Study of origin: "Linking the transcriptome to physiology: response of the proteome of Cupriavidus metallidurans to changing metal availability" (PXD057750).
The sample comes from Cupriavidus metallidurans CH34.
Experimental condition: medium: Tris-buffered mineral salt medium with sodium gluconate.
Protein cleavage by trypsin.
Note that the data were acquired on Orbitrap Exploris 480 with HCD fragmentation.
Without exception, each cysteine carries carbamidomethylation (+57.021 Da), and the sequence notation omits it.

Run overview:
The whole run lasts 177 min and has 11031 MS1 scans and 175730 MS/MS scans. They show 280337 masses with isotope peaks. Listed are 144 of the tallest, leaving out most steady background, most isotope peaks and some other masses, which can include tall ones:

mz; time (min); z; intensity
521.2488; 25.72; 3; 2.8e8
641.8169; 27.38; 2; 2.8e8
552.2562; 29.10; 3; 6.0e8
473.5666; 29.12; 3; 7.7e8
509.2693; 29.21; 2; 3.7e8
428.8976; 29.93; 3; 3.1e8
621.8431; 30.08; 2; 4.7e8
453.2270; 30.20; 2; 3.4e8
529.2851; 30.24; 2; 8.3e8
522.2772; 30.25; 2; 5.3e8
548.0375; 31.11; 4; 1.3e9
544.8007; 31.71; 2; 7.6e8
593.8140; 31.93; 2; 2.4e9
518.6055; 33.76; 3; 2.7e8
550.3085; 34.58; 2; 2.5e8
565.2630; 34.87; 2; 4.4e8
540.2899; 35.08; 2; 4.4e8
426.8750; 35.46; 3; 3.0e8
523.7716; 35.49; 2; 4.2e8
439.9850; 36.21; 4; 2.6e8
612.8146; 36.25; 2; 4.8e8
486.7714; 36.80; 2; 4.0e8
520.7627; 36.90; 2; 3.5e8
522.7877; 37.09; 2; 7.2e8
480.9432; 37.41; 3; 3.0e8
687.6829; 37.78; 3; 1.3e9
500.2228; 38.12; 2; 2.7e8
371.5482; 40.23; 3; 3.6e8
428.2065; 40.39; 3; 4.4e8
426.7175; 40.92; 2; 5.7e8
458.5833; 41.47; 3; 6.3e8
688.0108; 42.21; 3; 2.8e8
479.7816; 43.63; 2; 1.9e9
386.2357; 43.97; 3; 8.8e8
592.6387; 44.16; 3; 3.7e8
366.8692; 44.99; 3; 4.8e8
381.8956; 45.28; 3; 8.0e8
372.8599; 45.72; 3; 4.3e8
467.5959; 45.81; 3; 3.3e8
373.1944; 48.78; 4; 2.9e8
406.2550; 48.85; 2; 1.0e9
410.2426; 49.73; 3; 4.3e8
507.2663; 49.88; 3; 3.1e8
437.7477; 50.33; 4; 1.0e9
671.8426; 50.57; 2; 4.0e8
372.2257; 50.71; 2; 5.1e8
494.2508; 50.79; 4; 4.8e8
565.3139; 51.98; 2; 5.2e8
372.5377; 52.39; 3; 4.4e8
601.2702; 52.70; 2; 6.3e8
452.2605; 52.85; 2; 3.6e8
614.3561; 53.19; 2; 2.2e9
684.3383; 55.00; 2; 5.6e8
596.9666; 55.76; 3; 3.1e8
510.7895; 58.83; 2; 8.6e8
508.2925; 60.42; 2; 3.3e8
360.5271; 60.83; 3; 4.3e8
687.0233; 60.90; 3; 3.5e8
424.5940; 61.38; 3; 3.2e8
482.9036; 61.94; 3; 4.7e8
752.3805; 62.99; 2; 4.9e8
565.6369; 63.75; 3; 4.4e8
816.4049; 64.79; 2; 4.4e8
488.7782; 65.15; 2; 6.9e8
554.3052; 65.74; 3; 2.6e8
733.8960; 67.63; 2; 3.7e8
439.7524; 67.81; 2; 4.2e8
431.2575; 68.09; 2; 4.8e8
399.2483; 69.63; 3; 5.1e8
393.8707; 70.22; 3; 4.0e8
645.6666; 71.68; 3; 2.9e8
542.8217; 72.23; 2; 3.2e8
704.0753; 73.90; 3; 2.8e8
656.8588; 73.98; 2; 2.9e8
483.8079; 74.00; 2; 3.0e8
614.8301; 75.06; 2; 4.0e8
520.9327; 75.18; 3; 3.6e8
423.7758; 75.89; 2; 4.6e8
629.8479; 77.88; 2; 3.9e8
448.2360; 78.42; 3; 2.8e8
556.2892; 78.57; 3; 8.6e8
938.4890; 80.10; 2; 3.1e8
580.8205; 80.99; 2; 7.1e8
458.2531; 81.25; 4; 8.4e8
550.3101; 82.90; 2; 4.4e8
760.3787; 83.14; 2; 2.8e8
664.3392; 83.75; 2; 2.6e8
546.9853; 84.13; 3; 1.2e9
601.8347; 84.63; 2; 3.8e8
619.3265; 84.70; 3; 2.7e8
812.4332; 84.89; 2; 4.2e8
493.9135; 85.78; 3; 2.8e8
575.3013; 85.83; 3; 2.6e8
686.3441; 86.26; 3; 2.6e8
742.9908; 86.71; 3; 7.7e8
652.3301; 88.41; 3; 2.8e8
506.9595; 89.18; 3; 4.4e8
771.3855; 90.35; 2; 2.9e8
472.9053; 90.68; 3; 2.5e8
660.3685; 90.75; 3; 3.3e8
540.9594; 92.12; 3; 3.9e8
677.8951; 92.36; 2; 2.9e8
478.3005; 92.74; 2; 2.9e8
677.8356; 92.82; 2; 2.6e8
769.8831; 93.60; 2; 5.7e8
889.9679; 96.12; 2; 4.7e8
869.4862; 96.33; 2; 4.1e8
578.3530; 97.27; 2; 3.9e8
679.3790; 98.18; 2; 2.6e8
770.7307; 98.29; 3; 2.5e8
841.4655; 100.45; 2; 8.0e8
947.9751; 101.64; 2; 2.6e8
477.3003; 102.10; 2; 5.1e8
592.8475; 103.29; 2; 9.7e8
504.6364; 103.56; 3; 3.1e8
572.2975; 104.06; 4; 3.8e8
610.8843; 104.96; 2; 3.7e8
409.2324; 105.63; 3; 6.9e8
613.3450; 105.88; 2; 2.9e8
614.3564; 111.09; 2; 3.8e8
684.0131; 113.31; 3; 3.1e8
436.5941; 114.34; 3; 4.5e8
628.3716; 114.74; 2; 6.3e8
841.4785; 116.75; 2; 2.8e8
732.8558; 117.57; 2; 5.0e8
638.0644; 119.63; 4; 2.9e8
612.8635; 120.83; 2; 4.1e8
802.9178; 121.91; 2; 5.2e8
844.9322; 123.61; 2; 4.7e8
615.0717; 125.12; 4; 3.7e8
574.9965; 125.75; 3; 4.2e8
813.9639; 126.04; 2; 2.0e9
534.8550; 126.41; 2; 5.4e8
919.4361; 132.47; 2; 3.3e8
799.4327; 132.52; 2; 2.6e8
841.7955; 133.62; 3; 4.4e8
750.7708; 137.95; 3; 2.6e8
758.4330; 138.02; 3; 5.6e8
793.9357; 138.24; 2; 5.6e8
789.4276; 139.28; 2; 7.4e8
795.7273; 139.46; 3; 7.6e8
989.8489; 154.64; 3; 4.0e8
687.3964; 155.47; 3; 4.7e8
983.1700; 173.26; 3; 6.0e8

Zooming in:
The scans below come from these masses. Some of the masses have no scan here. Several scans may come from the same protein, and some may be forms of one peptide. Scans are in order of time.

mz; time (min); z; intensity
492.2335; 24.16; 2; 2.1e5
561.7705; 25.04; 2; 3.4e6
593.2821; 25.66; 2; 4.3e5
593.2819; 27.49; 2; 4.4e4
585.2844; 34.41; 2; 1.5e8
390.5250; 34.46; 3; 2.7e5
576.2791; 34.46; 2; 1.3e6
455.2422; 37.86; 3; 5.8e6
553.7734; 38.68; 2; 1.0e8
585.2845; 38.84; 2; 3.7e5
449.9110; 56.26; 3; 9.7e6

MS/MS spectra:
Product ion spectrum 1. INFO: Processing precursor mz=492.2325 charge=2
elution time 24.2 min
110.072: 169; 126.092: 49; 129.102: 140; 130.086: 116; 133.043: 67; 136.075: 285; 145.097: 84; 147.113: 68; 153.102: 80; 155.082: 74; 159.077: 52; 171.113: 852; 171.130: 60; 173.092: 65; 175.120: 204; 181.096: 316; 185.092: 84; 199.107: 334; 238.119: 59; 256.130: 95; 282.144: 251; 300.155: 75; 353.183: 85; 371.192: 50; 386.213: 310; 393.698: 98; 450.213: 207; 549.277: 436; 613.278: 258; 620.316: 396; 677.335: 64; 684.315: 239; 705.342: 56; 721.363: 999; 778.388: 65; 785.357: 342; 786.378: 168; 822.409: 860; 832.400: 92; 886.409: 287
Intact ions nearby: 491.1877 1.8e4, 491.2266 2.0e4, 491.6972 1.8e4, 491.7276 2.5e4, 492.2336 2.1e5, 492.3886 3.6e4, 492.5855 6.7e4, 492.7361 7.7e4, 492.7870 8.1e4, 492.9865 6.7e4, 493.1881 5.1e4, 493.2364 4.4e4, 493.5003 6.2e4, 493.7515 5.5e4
Assignments: 136.075 [immonium Y] | 145.097 [int TA-CO] | 155.082 [int TA-H2O] | 171.113 [a2] | 173.092 [int TA] | 175.120 [y1] | 181.096 [b2-H2O] | 199.107 [b2] | 282.144 [b3-H2O] | 300.155 [b3] | 353.183 [b4-H2O] | 371.192 [b4] | 386.213 [y4-CH4SO] | 450.213 [y4] | 549.277 [y5-CH4SO] | 613.278 [y5] | 620.316 [y6-CH4SO] | 684.315 [y6] | 721.363 [y7-CH4SO] | 785.357 [y7] | 822.409 [y8-CH4SO] | 886.409 [y8]
Candidates, best first:
1. PTTAYGAM[Oxidation]R | 0.99
From: Peptidyl-prolyl cis-trans isomerase (ppiA, Q1LPF7)

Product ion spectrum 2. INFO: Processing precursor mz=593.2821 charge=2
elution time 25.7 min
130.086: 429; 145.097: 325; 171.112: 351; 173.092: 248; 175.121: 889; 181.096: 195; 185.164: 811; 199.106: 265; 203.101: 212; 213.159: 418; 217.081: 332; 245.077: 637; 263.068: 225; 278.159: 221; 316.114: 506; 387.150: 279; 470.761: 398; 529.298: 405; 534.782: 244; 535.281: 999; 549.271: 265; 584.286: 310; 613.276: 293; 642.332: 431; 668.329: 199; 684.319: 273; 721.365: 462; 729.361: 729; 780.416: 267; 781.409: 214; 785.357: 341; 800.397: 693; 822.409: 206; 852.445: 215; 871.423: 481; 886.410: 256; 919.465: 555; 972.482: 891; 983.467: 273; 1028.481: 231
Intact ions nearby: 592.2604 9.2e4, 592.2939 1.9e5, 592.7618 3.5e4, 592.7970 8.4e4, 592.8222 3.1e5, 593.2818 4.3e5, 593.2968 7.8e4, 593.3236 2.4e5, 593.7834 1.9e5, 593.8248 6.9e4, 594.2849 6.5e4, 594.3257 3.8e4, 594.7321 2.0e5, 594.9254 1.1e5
Relative to scan 1, the neutral mass is about 202.10 Da heavier. The peaks in common include that scan's y1, y5, y6, y7 and y8.
Assignments: 175.121 [y1] | 203.101 [b2] | 584.286 [p-H2O++] | 613.276 [y5] | 684.319 [y6] | 721.365 [y7-CH4SO] | 785.357 [y7] | 822.409 [y8-CH4SO] | 886.410 [y8] | 919.465 [y9-CH4SO] | 983.467 [y9]
Candidates, best first:
1. TTPTTAYGAM[Oxidation]R | 0.99
From: Peptidyl-prolyl cis-trans isomerase (ppiA, Q1LPF7)

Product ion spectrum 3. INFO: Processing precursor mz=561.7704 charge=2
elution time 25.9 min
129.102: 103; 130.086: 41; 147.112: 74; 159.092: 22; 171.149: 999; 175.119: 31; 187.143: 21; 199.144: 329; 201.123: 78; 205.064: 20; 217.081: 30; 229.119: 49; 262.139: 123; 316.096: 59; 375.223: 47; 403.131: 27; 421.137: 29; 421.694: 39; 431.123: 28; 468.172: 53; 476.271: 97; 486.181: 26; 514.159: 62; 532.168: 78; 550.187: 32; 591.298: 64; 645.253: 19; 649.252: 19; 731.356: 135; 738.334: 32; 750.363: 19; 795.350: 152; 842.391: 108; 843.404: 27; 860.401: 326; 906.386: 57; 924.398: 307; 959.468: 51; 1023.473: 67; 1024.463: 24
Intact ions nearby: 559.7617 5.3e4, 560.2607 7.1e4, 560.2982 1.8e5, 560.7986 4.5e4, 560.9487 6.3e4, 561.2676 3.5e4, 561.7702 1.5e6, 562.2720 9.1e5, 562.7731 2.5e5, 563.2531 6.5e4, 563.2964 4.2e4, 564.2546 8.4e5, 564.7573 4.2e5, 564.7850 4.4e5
Assignments: 129.102 [y1-H2O] | 130.086 [y1-NH3] | 147.112 [y1] | 171.149 [a2] | 199.144 [b2] | 201.123 [int VE-CO] | 205.064 [int GM[Oxidation]] | 217.081 [int DT] | 229.119 [int VE] | 262.139 [y2] | 375.223 [y3] | 421.137 [int GM[Oxidation]DT] | 476.271 [y4] | 591.298 [y5] | 731.356 [y7-CH4SO] | 738.334 [y6] | 795.350 [y7] | 860.401 [y8-CH4SO] | 906.386 [y8-H2O] | 924.398 [y8] | 959.468 [y9-CH4SO] | 1023.473 [y9]
Candidates, best first:
1. VVEGM[Oxidation]DTIDK | 0.99
From: Peptidyl-prolyl cis-trans isomerase (ppiA, Q1LPF7)

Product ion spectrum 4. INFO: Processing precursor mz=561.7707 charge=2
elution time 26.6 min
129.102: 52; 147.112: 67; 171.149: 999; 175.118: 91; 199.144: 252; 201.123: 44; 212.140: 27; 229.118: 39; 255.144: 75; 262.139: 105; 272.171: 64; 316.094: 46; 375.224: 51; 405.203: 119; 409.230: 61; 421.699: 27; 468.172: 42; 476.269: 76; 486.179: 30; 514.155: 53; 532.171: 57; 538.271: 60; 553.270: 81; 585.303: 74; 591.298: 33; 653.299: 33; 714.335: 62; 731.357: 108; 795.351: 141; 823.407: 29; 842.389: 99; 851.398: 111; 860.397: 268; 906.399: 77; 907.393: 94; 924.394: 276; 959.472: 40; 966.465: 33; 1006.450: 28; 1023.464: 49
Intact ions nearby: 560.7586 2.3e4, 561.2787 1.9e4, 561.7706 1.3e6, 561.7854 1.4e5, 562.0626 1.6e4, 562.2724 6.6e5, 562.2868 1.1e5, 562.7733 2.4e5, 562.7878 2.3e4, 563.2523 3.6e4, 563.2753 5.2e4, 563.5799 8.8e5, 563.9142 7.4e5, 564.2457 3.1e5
Same precursor as scan 3. Shared peaks include that scan's y1, y2, y3, y4, y5, y7, y8 and y9.
Assignments: 129.102 [y1-H2O] | 147.112 [y1] | 171.149 [a2] | 199.144 [b2] | 201.123 [int VE-CO] | 229.118 [int VE] | 262.139 [y2] | 375.224 [y3] | 476.269 [y4] | 591.298 [y5] | 731.357 [y7-CH4SO] | 795.351 [y7] | 860.397 [y8-CH4SO] | 924.394 [y8] | 959.472 [y9-CH4SO] | 1023.464 [y9]
Candidates, best first:
1. VVEGM[Oxidation]DTIDK | 0.99
From: Peptidyl-prolyl cis-trans isomerase (ppiA, Q1LPF7)

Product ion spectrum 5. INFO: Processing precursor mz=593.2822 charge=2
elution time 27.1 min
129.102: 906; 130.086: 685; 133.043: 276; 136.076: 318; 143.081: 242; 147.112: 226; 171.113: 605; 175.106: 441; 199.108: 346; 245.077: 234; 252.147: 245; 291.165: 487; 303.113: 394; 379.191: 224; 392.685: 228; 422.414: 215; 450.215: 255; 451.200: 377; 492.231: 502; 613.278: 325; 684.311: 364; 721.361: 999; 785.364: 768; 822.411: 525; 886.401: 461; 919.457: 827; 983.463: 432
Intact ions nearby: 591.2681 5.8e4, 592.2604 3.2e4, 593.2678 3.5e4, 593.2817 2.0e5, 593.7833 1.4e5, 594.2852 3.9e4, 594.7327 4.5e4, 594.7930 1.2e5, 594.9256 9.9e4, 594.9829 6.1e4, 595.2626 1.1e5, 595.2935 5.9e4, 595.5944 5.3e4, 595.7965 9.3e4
The same precursor as scan 2. The peaks in common include scan 2's y5, y6, y7, y8 and y9.
Assignments: 136.076 [immonium Y] | 175.106 [a2] | 450.215 [y4] | 492.231 [y9++] | 613.278 [y5] | 684.311 [y6] | 721.361 [y7-CH4SO] | 785.364 [y7] | 822.411 [y8-CH4SO] | 886.401 [y8] | 983.463 [y9]
Candidates, best first:
1. TTPTTAYGAM[Oxidation]R | 0.99
From: Peptidyl-prolyl cis-trans isomerase (ppiA, Q1LPF7)

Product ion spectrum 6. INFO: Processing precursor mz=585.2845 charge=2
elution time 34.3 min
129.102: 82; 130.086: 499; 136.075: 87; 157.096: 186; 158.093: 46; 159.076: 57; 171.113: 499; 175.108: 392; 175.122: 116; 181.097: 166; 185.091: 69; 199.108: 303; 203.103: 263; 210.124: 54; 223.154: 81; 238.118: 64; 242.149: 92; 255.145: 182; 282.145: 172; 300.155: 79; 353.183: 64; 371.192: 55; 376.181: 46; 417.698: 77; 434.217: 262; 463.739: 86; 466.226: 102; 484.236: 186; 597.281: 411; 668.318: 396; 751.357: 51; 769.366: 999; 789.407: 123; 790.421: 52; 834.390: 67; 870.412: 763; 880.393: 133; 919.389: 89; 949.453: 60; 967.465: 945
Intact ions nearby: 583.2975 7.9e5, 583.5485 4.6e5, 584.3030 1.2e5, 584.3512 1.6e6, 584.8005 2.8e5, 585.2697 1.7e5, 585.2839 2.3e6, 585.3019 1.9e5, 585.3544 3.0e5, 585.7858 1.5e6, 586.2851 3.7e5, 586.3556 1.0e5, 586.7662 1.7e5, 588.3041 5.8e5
Compared with scan 2, this peptide measures about 16.00 Da lighter. The peaks in common include scan 2's b2. Moved by the same mass: scan 2's y5 to 597.281, y6 to 668.318, y7 to 769.366, y8 to 870.412, y9 to 967.465.
Assignments: 136.075 [immonium Y] | 158.093 [y1-NH3] | 171.113 [int TP-CO] | 175.108 [a2] | 181.097 [int TP-H2O] | 185.091 [b2-H2O] | 199.108 [int TP] | 203.103 [b2] | 282.145 [b3-H2O] | 300.155 [b3] | 371.192 [int PTTA] | 376.181 [y7-H2O++] | 434.217 [y4] | 484.236 [y9++] | 597.281 [y5] | 668.318 [y6] | 751.357 [y7-H2O] | 769.366 [y7] | 870.412 [y8] | 949.453 [y9-H2O] | 967.465 [y9]
Candidates, best first:
1. TTPTTAYGAMR | 0.99
From: Peptidyl-prolyl cis-trans isomerase (ppiA, Q1LPF7)

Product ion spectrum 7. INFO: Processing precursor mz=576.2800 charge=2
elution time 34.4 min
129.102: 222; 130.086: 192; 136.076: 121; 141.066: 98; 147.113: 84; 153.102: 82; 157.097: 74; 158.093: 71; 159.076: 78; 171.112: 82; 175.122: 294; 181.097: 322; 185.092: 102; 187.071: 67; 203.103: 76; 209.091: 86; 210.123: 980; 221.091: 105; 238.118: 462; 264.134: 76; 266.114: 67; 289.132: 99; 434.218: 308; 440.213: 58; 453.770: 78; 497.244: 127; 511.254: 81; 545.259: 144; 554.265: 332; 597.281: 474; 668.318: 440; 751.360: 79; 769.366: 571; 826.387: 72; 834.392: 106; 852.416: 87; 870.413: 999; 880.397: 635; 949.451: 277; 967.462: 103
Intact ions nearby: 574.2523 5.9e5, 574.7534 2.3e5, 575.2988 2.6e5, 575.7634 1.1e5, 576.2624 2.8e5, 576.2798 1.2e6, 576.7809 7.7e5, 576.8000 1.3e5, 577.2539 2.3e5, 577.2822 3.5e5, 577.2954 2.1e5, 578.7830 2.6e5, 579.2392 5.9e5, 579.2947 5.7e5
Assignments: 136.076 [immonium Y] | 157.097 [a2] | 158.093 [y1-NH3] | 185.092 [b2] | 203.103 [int TT] | 221.091 [int YG] | 264.134 [b3-H2O] | 289.132 [y2-NH3] | 434.218 [y4] | 597.281 [y5] | 668.318 [y6] | 751.360 [y7-H2O] | 769.366 [y7] | 870.413 [y8] | 949.451 [y9-H2O] | 967.462 [y9]
Candidates, best first:
1. T[Dehydrated]TPTTAYGAMR | 0.40
2. TT[Dehydrated]PTTAYGAMR | 0.40
3. TTPT[Dehydrated]TAYGAMR | 0.10
4. another sequence or form | 0.10
The fragments leave the site open.
From: Peptidyl-prolyl cis-trans isomerase (ppiA, Q1LPF7)

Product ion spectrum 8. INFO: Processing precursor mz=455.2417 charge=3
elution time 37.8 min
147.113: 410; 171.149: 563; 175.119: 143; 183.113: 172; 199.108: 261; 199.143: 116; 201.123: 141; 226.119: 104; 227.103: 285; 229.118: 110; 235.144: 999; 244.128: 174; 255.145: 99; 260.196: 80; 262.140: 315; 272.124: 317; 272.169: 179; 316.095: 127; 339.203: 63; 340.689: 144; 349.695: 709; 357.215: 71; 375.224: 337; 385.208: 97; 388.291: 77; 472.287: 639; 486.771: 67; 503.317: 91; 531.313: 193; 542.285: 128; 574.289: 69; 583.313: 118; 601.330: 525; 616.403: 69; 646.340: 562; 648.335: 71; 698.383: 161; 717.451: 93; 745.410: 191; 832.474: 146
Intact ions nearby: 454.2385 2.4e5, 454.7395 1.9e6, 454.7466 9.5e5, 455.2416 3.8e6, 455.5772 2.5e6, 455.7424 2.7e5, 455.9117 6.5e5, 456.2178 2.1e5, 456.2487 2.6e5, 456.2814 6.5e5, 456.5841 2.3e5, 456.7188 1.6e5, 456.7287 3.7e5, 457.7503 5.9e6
Relative to scan 4, this peptide measures about 241.18 Da heavier. The peaks in common include scan 4's b2 and y1. Shifted by that mass: that scan's y2 to 503.317 (y4 here), y3 to 616.403 (y5 here), y4 to 717.451 (y6 here), y5 to 832.474 (y7 here).
Assignments: 147.113 [y1] | 171.149 [a2] | 199.143 [b2] | 260.196 [y2] | 357.215 [a4] | 385.208 [b4] | 388.291 [y3] | 503.317 [y4] | 574.289 [y10-H2O++] | 616.403 [y5] | 717.451 [y6] | 832.474 [y7]
Candidates, best first:
1. VVEGM[Oxidation]DTIDKIK | 0.99
From: Peptidyl-prolyl cis-trans isomerase (ppiA, Q1LPF7)

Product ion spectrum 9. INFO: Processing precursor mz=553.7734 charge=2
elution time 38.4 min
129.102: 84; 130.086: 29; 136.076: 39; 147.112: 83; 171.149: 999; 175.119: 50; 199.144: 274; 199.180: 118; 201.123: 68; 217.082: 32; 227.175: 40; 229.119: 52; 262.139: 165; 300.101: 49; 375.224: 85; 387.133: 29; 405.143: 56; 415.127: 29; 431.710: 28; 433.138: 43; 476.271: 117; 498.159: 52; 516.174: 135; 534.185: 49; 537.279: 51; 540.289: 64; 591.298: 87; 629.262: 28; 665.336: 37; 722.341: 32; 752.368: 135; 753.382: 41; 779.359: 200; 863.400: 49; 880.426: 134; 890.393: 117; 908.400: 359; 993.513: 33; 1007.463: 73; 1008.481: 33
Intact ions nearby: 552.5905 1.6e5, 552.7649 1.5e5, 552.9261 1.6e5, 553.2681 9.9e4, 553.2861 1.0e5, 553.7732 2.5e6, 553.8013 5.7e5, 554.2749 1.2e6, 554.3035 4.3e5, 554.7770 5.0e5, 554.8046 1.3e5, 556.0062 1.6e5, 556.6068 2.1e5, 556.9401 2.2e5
Relative to scan 3, the neutral mass is about 15.99 Da lighter. Recurring here: scan 3's b2, y1, y2, y3, y4 and y5. Shifted by that mass: that scan's y6 to 722.341, y7 to 779.359, y8 to 908.400, y9 to 1007.463.
Assignments: 129.102 [y1-H2O] | 130.086 [y1-NH3] | 147.112 [y1] | 171.149 [a2] | 199.144 [b2] | 201.123 [int VE-CO] | 217.082 [int DT] | 229.119 [int VE] | 262.139 [y2] | 375.224 [y3] | 405.143 [int GMDT] | 433.138 [int EGMD] | 476.271 [y4] | 591.298 [y5] | 722.341 [y6] | 779.359 [y7] | 890.393 [y8-H2O] | 908.400 [y8] | 1007.463 [y9]
Candidates, best first:
1. VVEGMDTIDK | 0.99
From: Peptidyl-prolyl cis-trans isomerase (ppiA, Q1LPF7)
Likely also present: ILQSQGFGTR (2+, m/z 553.80): 175.119 [y1] | 227.175 [b2] | 537.279 [y5] | 665.336 [y6] | 752.368 [y7] | 880.426 [y8] | 993.513 [y9]

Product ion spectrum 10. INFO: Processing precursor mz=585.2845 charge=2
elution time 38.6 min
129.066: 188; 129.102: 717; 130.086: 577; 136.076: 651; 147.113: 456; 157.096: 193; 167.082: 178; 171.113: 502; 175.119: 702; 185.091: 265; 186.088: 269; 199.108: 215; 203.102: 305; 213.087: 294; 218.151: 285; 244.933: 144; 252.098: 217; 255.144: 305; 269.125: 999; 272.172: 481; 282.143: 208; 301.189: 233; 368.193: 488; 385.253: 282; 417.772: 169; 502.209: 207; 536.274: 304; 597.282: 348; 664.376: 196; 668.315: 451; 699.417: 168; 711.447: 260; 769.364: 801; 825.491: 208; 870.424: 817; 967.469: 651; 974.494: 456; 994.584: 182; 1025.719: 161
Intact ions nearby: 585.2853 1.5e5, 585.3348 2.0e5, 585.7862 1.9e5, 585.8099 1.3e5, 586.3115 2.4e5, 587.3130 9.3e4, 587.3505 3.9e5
The same precursor as scan 6, but 4 min later. Shared peaks include scan 6's b2, y5, y6, y7, y8 and y9.
Assignments: 136.076 [immonium Y] | 175.119 [y1] | 185.091 [b2-H2O] | 203.102 [b2] | 282.143 [b3-H2O] | 597.282 [y5] | 668.315 [y6] | 769.364 [y7] | 870.424 [y8] | 967.469 [y9]
Candidates, best first:
1. TTPTTAYGAMR | 0.99
From: Peptidyl-prolyl cis-trans isomerase (ppiA, Q1LPF7)

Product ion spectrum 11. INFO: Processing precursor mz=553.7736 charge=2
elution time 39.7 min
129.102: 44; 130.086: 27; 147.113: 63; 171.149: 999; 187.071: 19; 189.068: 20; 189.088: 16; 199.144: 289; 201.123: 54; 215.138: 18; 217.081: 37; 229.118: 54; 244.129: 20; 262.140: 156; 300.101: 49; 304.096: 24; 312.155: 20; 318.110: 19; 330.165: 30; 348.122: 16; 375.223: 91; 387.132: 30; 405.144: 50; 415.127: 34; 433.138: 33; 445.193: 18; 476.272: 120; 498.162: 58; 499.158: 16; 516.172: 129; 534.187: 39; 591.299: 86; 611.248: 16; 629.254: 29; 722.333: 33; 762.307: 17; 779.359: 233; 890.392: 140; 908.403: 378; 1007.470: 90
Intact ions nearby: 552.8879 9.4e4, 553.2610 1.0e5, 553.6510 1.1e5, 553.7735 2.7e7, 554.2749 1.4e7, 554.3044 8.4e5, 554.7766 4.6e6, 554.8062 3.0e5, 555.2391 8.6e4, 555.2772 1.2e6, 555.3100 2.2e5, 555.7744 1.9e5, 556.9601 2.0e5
Same precursor as scan 9. Recurring here: scan 9's y2, y3, y4, y5, y6, y7, y8 and y9.
Assignments: 129.102 [y1-H2O] | 130.086 [y1-NH3] | 147.113 [y1] | 171.149 [a2] | 187.071 [int EG] | 189.068 [int GM] | 189.088 [int DT-CO] | 199.144 [b2] | 201.123 [int VE-CO] | 215.138 [int TI] | 217.081 [int DT] | 229.118 [int VE] | 244.129 [y2-H2O] | 262.140 [y2] | 300.101 [int EGM-H2O] | 304.096 [int GMD] | 312.155 [int DTI-H2O] | 318.110 [int EGM] | 330.165 [int DTI] | 348.122 [int MDT] | 375.223 [y3] | 405.144 [int GMDT] | 433.138 [int EGMD] | 445.193 [int DTID] | 476.272 [y4] | 591.299 [y5] | 722.333 [y6] | 779.359 [y7] | 890.392 [y8-H2O] | 908.403 [y8] | 1007.470 [y9]
Candidates, best first:
1. VVEGMDTIDK | 0.99
From: Peptidyl-prolyl cis-trans isomerase (ppiA, Q1LPF7)

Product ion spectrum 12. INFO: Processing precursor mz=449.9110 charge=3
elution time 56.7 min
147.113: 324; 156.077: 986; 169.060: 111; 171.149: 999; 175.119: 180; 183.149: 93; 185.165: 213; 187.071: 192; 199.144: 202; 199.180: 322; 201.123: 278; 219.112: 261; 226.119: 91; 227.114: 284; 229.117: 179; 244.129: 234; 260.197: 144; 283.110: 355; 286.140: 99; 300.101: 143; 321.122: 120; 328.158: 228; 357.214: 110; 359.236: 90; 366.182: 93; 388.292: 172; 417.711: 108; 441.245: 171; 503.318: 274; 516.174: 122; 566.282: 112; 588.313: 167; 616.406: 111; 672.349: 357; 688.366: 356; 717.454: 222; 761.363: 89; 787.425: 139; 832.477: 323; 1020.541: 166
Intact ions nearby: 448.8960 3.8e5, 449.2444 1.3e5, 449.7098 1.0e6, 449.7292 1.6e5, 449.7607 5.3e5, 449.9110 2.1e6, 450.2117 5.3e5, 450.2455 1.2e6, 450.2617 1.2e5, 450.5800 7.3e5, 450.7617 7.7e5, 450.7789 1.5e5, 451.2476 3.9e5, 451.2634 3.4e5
Compared with scan 8, this peptide measures about 15.99 Da lighter. The peaks in common include scan 8's b2, y1, y2, y3, y4, y5, y6 and y7.
Assignments: 147.113 [y1] | 171.149 [a2] | 199.144 [b2] | 260.197 [y2] | 286.140 [int VEG] | 357.214 [int IDK] | 388.292 [y3] | 503.318 [y4] | 616.406 [y5] | 717.454 [y6] | 832.477 [y7] | 1020.541 [y9]
Candidates, best first:
1. VVEGMDTIDKIK | 0.99
From: Peptidyl-prolyl cis-trans isomerase (ppiA, Q1LPF7)

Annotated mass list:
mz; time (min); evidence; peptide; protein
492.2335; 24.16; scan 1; PTTAYGAM[Oxidation]R; ppiA
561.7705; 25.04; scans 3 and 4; VVEGM[Oxidation]DTIDK; ppiA
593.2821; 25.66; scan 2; TTPTTAYGAM[Oxidation]R; ppiA
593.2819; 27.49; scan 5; TTPTTAYGAM[Oxidation]R; ppiA
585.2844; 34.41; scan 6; TTPTTAYGAMR; ppiA
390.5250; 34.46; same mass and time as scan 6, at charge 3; TTPTTAYGAMR; ppiA
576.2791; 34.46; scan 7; T[Dehydrated]TPTTAYGAMR (site uncertain); ppiA
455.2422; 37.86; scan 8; VVEGM[Oxidation]DTIDKIK; ppiA
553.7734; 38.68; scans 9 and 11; VVEGMDTIDK; ppiA
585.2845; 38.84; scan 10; TTPTTAYGAMR; ppiA
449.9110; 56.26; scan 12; VVEGMDTIDKIK; ppiA

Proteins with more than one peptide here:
- Scans 1, 2, 3, 4, 5, 6, 7, 8, 9, 10, 11 and 12: 4 peptides of Peptidyl-prolyl cis-trans isomerase (ppiA, Q1LPF7). These scans cover residues 163-185 of its 202 residues.